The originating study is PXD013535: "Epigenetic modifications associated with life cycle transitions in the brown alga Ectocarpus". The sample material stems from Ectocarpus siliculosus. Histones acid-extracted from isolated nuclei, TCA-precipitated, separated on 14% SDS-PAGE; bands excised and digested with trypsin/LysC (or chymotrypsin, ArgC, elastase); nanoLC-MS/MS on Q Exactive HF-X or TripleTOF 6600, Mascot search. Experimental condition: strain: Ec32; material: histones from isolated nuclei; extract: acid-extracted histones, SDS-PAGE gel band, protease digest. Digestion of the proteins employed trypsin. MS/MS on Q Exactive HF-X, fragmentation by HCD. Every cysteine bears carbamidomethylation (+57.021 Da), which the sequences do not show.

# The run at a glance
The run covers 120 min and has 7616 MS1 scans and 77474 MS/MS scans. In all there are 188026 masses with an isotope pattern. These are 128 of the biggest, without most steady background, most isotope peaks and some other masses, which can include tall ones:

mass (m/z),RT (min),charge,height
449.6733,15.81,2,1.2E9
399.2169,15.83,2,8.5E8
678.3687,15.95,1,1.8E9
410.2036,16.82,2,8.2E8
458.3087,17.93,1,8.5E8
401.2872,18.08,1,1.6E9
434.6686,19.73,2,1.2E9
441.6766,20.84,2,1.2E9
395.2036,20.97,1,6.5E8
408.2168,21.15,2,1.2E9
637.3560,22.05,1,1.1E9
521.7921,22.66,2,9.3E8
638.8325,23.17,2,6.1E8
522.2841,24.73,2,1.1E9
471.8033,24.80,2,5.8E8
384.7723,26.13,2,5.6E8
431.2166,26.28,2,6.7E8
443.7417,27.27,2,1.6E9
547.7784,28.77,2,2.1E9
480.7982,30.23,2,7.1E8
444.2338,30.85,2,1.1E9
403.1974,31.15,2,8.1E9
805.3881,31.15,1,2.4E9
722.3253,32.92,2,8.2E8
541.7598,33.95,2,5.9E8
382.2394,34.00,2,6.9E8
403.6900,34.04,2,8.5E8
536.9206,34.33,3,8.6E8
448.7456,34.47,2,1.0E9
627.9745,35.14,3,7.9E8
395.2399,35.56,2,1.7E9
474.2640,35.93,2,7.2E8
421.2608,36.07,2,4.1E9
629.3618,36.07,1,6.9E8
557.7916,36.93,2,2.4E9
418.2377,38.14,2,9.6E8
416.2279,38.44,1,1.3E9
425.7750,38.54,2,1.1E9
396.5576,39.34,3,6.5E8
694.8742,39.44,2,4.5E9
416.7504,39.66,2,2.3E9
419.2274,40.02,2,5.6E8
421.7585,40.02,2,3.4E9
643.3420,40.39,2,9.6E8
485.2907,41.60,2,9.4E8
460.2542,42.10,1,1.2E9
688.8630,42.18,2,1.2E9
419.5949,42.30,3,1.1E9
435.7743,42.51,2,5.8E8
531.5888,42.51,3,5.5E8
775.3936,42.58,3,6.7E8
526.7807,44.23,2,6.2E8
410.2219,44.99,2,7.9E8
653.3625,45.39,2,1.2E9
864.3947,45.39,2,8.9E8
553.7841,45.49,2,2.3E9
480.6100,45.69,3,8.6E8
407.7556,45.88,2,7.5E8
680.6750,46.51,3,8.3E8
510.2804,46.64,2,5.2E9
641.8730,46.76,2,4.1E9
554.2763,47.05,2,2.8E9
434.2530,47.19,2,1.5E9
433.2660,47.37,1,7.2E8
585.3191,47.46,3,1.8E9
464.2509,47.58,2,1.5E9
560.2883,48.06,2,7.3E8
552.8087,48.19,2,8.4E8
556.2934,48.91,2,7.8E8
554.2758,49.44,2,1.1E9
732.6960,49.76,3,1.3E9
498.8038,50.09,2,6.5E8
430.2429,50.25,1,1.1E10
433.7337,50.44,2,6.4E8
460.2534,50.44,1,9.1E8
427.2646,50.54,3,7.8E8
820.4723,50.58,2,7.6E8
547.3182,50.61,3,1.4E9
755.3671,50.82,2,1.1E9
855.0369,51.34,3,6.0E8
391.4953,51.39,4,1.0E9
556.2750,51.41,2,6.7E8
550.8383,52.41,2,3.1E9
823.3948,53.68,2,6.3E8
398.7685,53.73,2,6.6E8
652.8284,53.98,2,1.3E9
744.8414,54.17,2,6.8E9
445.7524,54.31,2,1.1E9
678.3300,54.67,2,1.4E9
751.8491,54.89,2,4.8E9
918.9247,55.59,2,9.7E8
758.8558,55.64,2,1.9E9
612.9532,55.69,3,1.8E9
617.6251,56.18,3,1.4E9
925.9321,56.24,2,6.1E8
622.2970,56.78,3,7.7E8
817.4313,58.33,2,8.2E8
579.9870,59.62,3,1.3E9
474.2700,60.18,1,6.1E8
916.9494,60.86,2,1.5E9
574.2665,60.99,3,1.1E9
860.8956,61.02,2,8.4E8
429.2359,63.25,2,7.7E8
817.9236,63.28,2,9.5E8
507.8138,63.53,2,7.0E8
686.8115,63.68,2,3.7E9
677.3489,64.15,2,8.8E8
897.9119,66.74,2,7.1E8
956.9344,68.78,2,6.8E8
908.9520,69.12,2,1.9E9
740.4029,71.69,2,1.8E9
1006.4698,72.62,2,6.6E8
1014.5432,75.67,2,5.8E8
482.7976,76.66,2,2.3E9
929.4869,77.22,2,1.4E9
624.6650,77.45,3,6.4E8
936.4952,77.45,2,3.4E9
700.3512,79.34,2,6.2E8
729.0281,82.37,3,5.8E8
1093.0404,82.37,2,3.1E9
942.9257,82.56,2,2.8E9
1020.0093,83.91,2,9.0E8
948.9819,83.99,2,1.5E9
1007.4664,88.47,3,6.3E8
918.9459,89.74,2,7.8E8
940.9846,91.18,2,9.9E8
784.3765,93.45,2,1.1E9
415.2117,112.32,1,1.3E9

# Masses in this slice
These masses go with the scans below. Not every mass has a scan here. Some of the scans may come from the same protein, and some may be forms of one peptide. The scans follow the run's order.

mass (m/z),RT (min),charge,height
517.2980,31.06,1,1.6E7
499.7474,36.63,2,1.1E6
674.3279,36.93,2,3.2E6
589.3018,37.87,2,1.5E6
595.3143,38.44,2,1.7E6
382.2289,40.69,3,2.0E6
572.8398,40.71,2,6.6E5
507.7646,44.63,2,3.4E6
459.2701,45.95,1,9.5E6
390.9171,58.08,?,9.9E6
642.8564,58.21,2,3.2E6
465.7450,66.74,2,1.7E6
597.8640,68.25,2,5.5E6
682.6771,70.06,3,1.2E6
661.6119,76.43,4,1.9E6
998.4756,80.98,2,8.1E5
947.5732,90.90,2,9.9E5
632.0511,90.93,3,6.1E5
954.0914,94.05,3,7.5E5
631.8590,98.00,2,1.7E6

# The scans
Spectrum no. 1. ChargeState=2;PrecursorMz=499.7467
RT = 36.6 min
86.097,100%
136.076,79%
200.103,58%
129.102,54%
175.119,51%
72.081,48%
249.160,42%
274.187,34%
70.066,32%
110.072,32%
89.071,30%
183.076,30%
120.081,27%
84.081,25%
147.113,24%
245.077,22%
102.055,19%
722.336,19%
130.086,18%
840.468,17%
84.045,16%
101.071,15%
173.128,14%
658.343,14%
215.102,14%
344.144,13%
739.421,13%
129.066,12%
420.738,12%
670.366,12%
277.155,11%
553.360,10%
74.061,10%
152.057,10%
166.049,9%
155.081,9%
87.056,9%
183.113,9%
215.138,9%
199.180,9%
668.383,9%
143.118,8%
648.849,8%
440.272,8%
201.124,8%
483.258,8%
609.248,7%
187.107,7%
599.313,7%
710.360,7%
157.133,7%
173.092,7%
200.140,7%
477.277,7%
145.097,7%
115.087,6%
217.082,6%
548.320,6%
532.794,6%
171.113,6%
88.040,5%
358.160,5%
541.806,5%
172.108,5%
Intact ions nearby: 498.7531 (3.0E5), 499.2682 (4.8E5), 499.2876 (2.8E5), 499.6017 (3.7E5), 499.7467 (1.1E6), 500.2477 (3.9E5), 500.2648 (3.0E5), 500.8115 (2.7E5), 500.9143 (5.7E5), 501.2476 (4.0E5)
Top candidate: YLIM[+15.9949]DAEK - 0.90
From: Cysteine synthase 1 (Esi_0008_0180, D7G728)
Marked peaks:
- E-H2O immonium, 84.045
- K-NH3 immonium, 84.081
- L/I immonium, 86.097
- D immonium, 88.040
- E immonium, 102.055
- y(1)-H2O, 129.102
- y(1)-NH3, 130.086
- Y immonium, 136.076
- y(1), 147.113
- a(2), 249.160
- b(2), 277.155
- y(5), 609.248
- y(6)-CH4SO, 658.343
- y(6), 722.336
Likely interfering peptide: AQVDELTADLHKR/3 at m/z 499.27, with y(1) 175.119, b(2) 200.103, y(3) 440.272, y(4) 553.360, y(5) 668.383, y(6) 739.421, y(7) 840.468

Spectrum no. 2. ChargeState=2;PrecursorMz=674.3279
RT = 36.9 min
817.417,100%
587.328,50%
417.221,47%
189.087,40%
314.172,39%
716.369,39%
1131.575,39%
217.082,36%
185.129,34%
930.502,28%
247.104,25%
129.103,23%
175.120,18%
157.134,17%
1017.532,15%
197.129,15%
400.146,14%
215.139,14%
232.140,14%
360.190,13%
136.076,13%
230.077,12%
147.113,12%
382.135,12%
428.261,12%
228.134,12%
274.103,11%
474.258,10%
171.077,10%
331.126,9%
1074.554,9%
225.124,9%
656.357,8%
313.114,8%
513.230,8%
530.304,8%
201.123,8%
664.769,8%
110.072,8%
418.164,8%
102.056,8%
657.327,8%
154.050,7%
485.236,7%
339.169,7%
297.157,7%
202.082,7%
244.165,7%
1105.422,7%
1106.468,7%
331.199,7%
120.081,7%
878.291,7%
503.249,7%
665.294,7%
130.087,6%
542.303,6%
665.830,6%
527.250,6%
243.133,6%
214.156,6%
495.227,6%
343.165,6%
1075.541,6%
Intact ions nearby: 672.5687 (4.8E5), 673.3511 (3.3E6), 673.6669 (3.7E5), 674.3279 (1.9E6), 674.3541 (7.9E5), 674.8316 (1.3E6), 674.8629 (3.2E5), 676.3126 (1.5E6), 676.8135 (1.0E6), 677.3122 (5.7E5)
Top candidate: SEGGSITEGIGQGR - 0.99
From: Cysteine synthase 1 (Esi_0008_0180, D7G728)
Marked peaks:
- E immonium, 102.056
- y(1), 175.120
- a(2), 189.087
- int(IT-H2O), 197.129
- int(SI), 201.123
- int(GGS), 202.082
- int(IT), 215.139
- b(2), 217.082
- int(GIG), 228.134
- y(2), 232.140
- b(3), 274.103
- b(4)-H2O, 313.114
- b(4), 331.126
- b(5)-H2O, 400.146
- y(4), 417.221
- b(6)-H2O, 513.230
- y(5), 530.304
- y(6), 587.328
- y(7), 716.369
- y(8), 817.417
- y(9), 930.502
- y(10), 1017.532
- y(11), 1074.554
- y(12), 1131.575

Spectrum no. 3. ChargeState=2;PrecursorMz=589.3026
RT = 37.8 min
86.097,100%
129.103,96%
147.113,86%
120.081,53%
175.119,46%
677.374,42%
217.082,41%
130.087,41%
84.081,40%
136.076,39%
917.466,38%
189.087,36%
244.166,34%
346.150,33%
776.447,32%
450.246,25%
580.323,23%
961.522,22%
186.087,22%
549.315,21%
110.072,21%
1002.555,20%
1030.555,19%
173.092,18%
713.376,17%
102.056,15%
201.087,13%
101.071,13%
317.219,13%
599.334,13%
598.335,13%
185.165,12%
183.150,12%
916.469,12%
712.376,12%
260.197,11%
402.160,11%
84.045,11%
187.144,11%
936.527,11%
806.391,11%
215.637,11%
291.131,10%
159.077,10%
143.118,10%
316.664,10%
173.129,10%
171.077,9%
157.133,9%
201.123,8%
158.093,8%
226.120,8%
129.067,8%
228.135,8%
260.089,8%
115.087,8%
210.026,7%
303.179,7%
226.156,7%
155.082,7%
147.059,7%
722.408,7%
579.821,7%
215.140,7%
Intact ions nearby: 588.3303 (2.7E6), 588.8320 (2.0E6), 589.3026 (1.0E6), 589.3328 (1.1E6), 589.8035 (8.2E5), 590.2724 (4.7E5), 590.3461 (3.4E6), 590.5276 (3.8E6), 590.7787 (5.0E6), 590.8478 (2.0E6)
Top candidate: SEGQVQVFQR - 0.99
From: Phospholipase A-2-activating protein (Esi_0088_0027, D7G8A6)
Marked peaks:
- E-H2O immonium, 84.045
- Q immonium, 101.071
- E immonium, 102.056
- F immonium, 120.081
- y(1)-NH3, 158.093
- y(1), 175.119
- a(2), 189.087
- b(2), 217.082
- y(2), 303.179
- b(4), 402.160
- y(3), 450.246
- y(4), 549.315
- y(5), 677.374
- y(6), 776.447
- y(8), 961.522

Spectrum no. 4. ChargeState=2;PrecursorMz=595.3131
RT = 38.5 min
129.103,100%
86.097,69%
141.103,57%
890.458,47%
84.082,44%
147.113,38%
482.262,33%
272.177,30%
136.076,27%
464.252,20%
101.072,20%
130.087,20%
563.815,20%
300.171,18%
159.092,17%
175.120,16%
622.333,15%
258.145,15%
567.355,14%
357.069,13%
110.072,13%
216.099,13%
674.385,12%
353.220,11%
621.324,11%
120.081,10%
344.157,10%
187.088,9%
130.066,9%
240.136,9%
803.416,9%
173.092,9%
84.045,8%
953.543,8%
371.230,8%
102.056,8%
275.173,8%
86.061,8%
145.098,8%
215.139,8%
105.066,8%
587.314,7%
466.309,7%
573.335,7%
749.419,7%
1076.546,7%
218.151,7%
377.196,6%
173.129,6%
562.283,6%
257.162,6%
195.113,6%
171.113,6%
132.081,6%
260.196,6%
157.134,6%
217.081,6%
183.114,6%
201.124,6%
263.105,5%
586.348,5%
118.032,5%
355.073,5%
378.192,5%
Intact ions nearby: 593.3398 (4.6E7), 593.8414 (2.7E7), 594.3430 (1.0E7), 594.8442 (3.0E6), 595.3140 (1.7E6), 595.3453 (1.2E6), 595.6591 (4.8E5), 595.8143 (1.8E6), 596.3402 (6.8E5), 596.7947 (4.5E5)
Top candidate: IWSETGQQIK - 0.99
From: Phospholipase A-2-activating protein (Esi_0088_0027, D7G8A6)
Marked peaks:
- E-H2O immonium, 84.045
- K-NH3 immonium, 84.082
- L/I immonium, 86.097
- Q immonium, 101.072
- E immonium, 102.056
- y(1)-H2O, 129.103
- y(1)-NH3, 130.087
- y(1), 147.113
- W immonium, 159.092
- y(2), 260.196
- a(2), 272.177
- b(2), 300.171
- y(3)-NH3, 371.230
- y(5), 573.335
- y(6), 674.385
- y(7), 803.416
- y(8), 890.458
- y(9), 1076.546

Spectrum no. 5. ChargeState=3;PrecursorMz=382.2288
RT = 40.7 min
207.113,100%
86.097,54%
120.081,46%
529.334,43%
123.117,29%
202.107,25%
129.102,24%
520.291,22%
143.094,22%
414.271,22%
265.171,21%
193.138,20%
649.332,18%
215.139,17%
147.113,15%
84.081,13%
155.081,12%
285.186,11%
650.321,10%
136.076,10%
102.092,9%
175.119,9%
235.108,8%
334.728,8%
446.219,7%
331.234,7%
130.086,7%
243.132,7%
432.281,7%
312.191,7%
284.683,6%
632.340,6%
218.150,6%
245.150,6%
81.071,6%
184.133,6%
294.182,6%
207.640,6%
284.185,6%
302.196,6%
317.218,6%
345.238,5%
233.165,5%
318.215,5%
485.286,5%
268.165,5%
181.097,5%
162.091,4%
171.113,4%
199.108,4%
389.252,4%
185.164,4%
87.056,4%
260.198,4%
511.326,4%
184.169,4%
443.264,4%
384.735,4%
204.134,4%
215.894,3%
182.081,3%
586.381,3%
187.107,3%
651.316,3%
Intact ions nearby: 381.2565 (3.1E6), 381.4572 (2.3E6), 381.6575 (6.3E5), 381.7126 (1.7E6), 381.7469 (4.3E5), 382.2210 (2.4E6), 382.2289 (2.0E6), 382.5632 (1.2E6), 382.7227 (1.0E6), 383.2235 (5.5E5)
Top candidate: FLKENVPGIK - 0.99
From: Cysteine synthase 1 (Esi_0008_0180, D7G728)
Marked peaks:
- K-NH3 immonium, 84.081
- L/I immonium, 86.097
- N immonium, 87.056
- F immonium, 120.081
- y(1)-H2O, 129.102
- y(1)-NH3, 130.086
- y(1), 147.113
- y(4)^2, 207.640
- a(2), 233.165
- y(2), 260.198
- int(PGI), 268.165
- y(3), 317.218
- b(3), 389.252
- y(4), 414.271
- b(5), 632.340

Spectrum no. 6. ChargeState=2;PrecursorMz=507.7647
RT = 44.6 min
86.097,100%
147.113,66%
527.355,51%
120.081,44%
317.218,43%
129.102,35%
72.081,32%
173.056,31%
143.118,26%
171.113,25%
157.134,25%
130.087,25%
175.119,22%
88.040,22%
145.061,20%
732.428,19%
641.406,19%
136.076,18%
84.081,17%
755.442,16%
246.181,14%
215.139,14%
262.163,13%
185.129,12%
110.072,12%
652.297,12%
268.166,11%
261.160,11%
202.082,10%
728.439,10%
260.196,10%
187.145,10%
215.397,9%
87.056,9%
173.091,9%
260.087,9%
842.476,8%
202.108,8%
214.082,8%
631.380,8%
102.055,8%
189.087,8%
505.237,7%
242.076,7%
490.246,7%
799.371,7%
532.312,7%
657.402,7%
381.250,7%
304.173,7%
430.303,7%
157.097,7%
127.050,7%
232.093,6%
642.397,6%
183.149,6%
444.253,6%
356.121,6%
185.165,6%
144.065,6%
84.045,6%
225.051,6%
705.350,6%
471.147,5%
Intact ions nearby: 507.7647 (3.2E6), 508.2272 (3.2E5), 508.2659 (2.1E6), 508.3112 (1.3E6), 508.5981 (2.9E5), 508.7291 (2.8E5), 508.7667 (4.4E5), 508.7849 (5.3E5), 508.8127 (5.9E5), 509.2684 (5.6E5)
Top candidate: DGSNNPLGIK - 0.99
From: Cytochrome b (cob, E6ZES8)
Marked peaks:
- K-NH3 immonium, 84.081
- L/I immonium, 86.097
- N immonium, 87.056
- a(1), 88.040
- y(1)-H2O, 129.102
- y(1)-NH3, 130.087
- int(LG-CO), 143.118
- a(2), 145.061
- y(1), 147.113
- int(LG), 171.113
- b(2), 173.056
- int(SN), 202.082
- a(3), 232.093
- b(3)-H2O, 242.076
- b(3), 260.087
- y(2), 260.196
- int(PLG), 268.166
- y(3), 317.218
- b(4)-H2O, 356.121
- int(PLGI), 381.250
- y(4), 430.303
- b(5)-NH3, 471.147
- y(5), 527.355
- y(7), 755.442
- y(8), 842.476

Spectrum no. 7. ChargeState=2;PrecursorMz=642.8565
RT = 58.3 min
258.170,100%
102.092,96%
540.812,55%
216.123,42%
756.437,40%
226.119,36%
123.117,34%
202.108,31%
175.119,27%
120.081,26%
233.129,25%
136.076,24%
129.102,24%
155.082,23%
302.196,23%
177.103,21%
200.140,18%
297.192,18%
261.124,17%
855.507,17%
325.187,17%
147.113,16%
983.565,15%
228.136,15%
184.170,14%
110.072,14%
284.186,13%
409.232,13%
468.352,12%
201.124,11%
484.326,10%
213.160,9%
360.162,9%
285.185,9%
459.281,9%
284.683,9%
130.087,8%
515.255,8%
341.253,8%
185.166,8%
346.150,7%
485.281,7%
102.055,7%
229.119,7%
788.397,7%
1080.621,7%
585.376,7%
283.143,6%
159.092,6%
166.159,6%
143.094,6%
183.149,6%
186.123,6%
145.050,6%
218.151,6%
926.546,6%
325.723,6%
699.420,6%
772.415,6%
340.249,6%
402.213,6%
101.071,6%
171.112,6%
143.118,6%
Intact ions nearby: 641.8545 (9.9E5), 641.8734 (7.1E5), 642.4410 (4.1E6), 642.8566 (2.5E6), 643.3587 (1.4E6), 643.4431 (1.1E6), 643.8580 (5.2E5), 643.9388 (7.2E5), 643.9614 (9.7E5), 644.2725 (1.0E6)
Top candidate: GFPGAVGNTPLVR - 0.99
From: Cysteine synthase 1 (Esi_0008_0180, D7G728)
Marked peaks:
- F immonium, 120.081
- y(1), 175.119
- a(2), 177.103
- int(PGA), 226.119
- int(GAV), 228.136
- int(PGAV), 325.187
- y(4), 484.326
- y(11)^2, 540.812
- y(5), 585.376
- y(6), 699.420
- y(7), 756.437
- y(8), 855.507
- y(9), 926.546
- y(10), 983.565
- y(11), 1080.621

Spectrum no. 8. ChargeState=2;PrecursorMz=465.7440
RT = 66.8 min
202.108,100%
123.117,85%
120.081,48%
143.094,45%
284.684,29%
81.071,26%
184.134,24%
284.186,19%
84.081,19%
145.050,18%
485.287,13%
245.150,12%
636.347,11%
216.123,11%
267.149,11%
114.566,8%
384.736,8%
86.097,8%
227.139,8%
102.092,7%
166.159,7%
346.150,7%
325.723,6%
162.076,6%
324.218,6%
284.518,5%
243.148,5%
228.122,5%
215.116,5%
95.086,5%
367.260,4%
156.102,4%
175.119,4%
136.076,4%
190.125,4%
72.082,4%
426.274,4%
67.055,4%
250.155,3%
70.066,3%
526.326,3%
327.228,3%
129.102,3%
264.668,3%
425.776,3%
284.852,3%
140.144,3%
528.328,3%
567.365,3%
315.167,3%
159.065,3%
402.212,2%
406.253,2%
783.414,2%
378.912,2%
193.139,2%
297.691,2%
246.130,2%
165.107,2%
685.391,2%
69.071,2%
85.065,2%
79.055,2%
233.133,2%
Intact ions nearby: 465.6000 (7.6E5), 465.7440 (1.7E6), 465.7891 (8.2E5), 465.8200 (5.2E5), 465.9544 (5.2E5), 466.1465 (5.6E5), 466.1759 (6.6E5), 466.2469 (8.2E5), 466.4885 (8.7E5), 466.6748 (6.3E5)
Top candidate: FFSNLFR - 0.90
From: Phospholipase A-2-activating protein (Esi_0088_0027, D7G8A6)
Marked peaks:
- L/I immonium, 86.097
- F immonium, 120.081
- y(1), 175.119
- a(2), 267.149
- y(5), 636.347
- y(6), 783.414

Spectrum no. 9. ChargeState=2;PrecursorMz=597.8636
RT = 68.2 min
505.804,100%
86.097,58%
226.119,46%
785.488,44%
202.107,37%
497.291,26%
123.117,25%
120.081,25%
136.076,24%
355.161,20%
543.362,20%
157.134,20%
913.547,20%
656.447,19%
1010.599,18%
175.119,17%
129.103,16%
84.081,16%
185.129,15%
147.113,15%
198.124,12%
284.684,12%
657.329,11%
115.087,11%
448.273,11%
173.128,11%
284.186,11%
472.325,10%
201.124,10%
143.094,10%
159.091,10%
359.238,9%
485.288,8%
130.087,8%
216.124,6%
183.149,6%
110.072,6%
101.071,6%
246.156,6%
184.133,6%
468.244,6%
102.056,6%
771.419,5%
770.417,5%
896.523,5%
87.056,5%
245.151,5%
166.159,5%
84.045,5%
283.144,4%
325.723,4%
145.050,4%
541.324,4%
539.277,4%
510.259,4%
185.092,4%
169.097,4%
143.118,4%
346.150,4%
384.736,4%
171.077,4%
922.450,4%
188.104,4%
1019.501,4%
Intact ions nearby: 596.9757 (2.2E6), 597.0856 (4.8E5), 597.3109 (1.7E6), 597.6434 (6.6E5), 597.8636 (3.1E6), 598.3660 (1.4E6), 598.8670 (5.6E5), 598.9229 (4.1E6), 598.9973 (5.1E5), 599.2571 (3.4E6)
Top candidate: IAPQELALLAR - 0.99
From: Phospholipase A-2-activating protein (Esi_0088_0027, D7G8A6)
Marked peaks:
- E-H2O immonium, 84.045
- L/I immonium, 86.097
- Q immonium, 101.071
- E immonium, 102.056
- a(2), 157.134
- int(AP), 169.097
- y(1), 175.119
- b(2), 185.129
- int(PQ-CO), 198.124
- int(PQ), 226.119
- y(2), 246.156
- int(PQE), 355.161
- y(3), 359.238
- y(7)-NH3^2, 384.736
- y(8)-H2O^2, 448.273
- int(PQEL), 468.244
- y(4), 472.325
- y(9)-NH3^2, 497.291
- y(9)^2, 505.804
- y(10)^2, 541.324
- y(5), 543.362
- y(6), 656.447
- y(7), 785.488
- y(8)-NH3, 896.523
- y(8), 913.547
- y(9), 1010.599

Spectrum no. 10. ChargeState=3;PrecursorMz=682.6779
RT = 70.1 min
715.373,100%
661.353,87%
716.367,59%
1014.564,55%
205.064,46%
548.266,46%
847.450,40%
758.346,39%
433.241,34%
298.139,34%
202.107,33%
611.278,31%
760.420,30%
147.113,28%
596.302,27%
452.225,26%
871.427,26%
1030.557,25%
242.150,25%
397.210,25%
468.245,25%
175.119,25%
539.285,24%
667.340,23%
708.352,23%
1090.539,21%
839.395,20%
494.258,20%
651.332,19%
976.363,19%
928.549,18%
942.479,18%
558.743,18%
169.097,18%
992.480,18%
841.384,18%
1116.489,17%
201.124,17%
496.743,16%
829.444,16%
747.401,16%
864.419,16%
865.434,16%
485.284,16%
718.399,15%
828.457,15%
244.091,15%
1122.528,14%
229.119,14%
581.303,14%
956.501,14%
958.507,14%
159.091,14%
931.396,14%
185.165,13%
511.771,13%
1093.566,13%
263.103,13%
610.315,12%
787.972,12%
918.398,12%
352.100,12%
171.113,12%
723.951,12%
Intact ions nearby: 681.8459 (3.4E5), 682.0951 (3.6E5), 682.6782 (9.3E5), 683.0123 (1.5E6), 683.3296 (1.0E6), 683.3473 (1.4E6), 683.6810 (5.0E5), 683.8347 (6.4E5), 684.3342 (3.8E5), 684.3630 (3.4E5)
Top candidate: AAPAEVAQAFDQSVIDGQTK - 0.90
From: Phospholipase A-2-activating protein (Esi_0088_0027, D7G8A6)
Marked peaks:
- y(1), 147.113
- int(PAE), 298.139
- int(PAEV), 397.210
- y(4), 433.241
- int(PAEVA), 468.245
- b(6), 539.285
- y(5), 548.266
- int(PAEVAQ), 596.302
- b(7), 610.315
- y(6), 661.353
- y(7), 760.420
- y(8)-H2O, 829.444
- y(8), 847.450
- y(10), 1090.539

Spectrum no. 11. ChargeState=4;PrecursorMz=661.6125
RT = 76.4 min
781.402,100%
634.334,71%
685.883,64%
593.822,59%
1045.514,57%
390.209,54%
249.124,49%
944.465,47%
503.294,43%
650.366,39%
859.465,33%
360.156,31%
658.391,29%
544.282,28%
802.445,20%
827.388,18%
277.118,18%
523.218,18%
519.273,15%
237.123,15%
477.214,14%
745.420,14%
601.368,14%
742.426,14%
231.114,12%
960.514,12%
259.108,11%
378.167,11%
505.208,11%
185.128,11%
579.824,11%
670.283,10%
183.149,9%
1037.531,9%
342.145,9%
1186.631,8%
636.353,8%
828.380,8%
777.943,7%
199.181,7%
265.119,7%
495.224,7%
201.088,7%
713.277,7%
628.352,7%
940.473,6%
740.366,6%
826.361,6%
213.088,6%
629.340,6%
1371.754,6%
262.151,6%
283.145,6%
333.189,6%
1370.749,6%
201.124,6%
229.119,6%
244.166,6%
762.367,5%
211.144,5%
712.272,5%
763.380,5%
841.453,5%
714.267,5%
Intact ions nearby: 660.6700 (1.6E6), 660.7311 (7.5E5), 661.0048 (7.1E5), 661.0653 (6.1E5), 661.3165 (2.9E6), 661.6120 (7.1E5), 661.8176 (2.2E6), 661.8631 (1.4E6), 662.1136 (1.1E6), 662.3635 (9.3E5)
Top candidate: LAALHPHFAEVLALAETGGSGGGGGLIK - 0.99
From: Phospholipase A-2-activating protein (Esi_0088_0027, D7G8A6)
Marked peaks:
- b(2), 185.128
- y(5)^2, 244.166
- b(10)^2, 544.282
- b(11)^2, 593.822
- y(7), 601.368
- b(12)^2, 650.366
- y(8), 658.391
- b(13)^2, 685.883
- b(14)^2, 742.426
- y(9), 745.420
- b(15)^2, 777.943
- y(10), 802.445
- y(11)-H2O, 841.453
- y(11), 859.465
- y(12), 960.514
- b(11), 1186.631
- b(13), 1370.749
- b(13)+i, 1371.754
Likely interfering peptide: EFTYFMLGASR/2 at m/z 661.32, with y(2) 262.151, b(2) 277.118, y(3) 333.189, b(3) 378.167, y(4) 390.209, y(5) 503.294, y(6) 634.334, y(7) 781.402, y(8) 944.465, y(9) 1045.514

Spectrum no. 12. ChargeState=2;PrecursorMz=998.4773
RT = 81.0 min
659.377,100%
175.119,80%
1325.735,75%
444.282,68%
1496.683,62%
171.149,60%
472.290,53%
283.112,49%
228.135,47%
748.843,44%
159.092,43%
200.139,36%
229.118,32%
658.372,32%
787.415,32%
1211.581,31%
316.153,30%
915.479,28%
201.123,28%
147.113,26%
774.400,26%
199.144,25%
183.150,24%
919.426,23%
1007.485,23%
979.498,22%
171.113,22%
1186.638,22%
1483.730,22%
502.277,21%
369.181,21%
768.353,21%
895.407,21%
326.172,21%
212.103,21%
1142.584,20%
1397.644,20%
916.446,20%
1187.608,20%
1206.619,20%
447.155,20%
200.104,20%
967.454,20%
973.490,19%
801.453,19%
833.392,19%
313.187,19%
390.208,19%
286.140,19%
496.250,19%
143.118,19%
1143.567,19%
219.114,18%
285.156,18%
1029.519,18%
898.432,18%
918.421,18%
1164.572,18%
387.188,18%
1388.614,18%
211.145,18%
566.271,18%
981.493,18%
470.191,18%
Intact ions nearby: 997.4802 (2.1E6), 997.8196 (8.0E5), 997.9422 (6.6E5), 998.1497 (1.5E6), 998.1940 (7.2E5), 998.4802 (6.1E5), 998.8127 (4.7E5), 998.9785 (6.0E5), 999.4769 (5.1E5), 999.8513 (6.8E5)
Top candidate: SLDLAPGMGFLSTSNDGSAR - 0.55
From: Phospholipase A-2-activating protein (Esi_0088_0027, D7G8A6), if the peptide is right
Marked peaks:
- y(1), 175.119
- b(2), 201.123
- b(3), 316.153
- y(4), 390.208
- y(15)^2, 748.843
- y(18)^2, 898.432
- y(10), 1007.485
- y(12), 1211.581
- y(15), 1496.683

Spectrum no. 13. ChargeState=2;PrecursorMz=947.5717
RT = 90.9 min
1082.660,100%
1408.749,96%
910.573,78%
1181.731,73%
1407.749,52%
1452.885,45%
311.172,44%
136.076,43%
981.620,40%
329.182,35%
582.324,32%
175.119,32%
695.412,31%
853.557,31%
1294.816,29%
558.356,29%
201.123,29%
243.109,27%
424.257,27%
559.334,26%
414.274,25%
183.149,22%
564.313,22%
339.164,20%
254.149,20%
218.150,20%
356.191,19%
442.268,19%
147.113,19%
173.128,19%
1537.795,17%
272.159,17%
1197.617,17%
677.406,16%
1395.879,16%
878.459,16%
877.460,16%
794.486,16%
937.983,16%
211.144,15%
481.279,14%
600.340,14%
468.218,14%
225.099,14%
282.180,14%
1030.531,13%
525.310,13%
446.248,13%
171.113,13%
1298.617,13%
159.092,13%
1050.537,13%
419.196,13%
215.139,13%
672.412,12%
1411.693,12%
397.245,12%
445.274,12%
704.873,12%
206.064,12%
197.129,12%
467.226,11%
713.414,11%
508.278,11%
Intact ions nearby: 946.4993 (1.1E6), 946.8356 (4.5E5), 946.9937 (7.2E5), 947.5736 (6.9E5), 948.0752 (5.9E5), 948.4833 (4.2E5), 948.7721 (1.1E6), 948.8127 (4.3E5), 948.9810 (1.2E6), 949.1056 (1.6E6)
Top candidate: SLAGLGTLVTAGPVVLQVAK - 0.99
From: Phospholipase A-2-activating protein (Esi_0088_0027, D7G8A6)
Marked peaks:
- y(1), 147.113
- int(GL), 171.113
- a(2), 173.128
- int(PV), 197.129
- b(2), 201.123
- int(TL), 215.139
- y(2), 218.150
- b(3)-H2O, 254.149
- b(3), 272.159
- b(4)-H2O, 311.172
- b(4), 329.182
- a(5), 414.274
- b(5)-H2O, 424.257
- b(5), 442.268
- y(4), 445.274
- b(6)-H2O, 481.279
- y(5), 558.356
- b(7)-H2O, 582.324
- b(7), 600.340
- b(8)-H2O, 695.412
- b(8), 713.414
- b(9)-H2O, 794.486
- y(8), 853.557
- y(9), 910.573
- y(10), 981.620
- y(11), 1082.660
- y(12), 1181.731
- y(13), 1294.816
- y(14), 1395.879
- y(15), 1452.885

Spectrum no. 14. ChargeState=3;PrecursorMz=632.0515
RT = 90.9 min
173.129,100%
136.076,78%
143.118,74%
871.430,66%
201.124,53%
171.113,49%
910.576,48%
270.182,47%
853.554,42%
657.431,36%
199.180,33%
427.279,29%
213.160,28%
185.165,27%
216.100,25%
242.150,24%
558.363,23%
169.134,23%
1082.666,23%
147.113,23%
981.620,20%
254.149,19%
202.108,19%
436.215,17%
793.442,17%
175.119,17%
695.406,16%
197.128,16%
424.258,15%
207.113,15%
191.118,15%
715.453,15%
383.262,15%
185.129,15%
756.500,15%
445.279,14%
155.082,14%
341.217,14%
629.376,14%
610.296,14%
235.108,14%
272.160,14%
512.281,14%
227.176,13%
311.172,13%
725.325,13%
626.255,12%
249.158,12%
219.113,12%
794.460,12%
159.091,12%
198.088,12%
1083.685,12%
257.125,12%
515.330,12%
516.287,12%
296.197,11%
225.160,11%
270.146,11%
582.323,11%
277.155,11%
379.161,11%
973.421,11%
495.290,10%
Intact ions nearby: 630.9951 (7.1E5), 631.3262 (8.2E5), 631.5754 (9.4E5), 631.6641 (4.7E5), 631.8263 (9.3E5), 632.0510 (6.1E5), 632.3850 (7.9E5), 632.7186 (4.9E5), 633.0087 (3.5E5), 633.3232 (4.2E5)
The same neutral mass as scan 13, in a different charge state and at about the same time. Recurring here: scan 13's b(3), y(1), y(4), y(5), y(8), y(9), y(10) and y(11).
Top candidate: SLAGLGTLVTAGPVVLQVAK - 0.99
From: Phospholipase A-2-activating protein (Esi_0088_0027, D7G8A6)
Marked peaks:
- y(1), 147.113
- a(2), 173.129
- b(2), 201.124
- int(LAG), 242.150
- b(3)-H2O, 254.149
- b(3), 272.160
- int(PVV), 296.197
- b(4)-H2O, 311.172
- int(VLQ), 341.217
- b(5)-H2O, 424.258
- y(8)^2, 427.279
- y(4), 445.279
- y(5), 558.363
- b(7)-H2O, 582.323
- y(6), 657.431
- b(8)-H2O, 695.406
- y(7), 756.500
- y(8), 853.554
- y(9), 910.576
- y(10), 981.620
- y(11), 1082.666

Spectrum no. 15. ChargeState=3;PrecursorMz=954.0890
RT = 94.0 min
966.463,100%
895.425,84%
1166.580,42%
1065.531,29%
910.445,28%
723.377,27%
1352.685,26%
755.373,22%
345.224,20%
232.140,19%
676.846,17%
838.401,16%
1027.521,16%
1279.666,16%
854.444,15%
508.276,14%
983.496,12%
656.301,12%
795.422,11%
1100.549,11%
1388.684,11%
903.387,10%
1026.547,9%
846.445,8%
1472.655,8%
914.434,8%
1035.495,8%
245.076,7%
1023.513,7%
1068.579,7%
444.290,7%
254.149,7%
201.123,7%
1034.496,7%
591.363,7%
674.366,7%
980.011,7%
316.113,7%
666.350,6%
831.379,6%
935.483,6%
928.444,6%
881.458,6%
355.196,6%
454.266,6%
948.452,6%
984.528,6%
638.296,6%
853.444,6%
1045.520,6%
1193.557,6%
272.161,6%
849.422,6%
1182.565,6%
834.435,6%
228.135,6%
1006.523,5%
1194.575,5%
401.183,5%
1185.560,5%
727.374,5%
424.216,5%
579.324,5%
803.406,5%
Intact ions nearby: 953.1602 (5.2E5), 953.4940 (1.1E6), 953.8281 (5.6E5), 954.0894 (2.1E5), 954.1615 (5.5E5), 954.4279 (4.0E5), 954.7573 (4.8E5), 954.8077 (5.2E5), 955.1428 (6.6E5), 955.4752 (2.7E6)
Top candidate: no confident match

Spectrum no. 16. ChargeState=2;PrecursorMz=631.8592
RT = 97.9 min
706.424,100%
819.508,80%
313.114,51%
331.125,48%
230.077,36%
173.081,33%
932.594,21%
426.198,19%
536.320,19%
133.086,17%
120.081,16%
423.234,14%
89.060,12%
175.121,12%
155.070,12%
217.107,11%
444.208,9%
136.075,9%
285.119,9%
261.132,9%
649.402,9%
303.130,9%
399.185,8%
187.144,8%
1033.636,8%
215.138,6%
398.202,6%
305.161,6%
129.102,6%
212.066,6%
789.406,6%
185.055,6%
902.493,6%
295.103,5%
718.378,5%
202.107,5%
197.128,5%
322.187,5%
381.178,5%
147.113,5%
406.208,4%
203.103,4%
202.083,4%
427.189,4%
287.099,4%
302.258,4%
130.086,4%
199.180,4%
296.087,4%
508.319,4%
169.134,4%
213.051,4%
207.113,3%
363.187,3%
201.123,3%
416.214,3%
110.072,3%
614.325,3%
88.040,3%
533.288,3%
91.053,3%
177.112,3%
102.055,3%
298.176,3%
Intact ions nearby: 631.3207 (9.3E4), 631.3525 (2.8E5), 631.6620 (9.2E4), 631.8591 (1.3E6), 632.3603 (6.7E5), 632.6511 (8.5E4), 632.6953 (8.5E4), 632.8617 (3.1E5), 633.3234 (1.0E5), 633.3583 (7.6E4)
Top candidate: no reliable match

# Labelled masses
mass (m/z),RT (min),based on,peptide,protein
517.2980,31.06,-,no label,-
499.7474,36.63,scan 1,YLIM[+15.9949]DAEK,Cysteine synthase 1 (D7G728)
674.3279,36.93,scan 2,SEGGSITEGIGQGR,Cysteine synthase 1 (D7G728)
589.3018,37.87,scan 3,SEGQVQVFQR,Phospholipase A-2-activating protein (D7G8A6)
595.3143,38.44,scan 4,IWSETGQQIK,Phospholipase A-2-activating protein (D7G8A6)
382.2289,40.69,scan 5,FLKENVPGIK,Cysteine synthase 1 (D7G728)
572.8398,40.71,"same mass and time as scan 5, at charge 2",FLKENVPGIK,Cysteine synthase 1 (D7G728)
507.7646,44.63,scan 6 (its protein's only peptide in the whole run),DGSNNPLGIK,cob (rests on one peptide)
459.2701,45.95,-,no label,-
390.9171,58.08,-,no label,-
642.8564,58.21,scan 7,GFPGAVGNTPLVR,Cysteine synthase 1 (D7G728)
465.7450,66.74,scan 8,FFSNLFR,Phospholipase A-2-activating protein (D7G8A6)
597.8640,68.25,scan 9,IAPQELALLAR,Phospholipase A-2-activating protein (D7G8A6)
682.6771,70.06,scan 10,AAPAEVAQAFDQSVIDGQTK,Phospholipase A-2-activating protein (D7G8A6)
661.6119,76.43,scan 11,LAALHPHFAEVLALAETGGSGGGGGLIK,Phospholipase A-2-activating protein (D7G8A6)
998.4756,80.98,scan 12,SLDLAPGMGFLSTSNDGSAR (uncertain),"Phospholipase A-2-activating protein (D7G8A6), if the peptide is right"
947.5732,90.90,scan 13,SLAGLGTLVTAGPVVLQVAK,Phospholipase A-2-activating protein (D7G8A6)
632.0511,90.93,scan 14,SLAGLGTLVTAGPVVLQVAK,Phospholipase A-2-activating protein (D7G8A6)
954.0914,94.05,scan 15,no label,-
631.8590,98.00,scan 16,no label,-

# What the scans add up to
- Scans 1, 2, 5 and 7: 4 peptides of Cysteine synthase 1 (Esi_0008_0180, D7G728). These scans cover residues 21-33, 65-72, 206-215 and 238-251 of its 354 residues.
- Scans 3, 4, 8, 9, 10, 11, 13 and 14: 7 peptides of Phospholipase A-2-activating protein (Esi_0088_0027, D7G8A6). These scans cover residues 190-199, 324-343, 369-378, 586-596, 615-642, 664-670 and 757-776 of its 808 residues. Scan 12 may belong here too.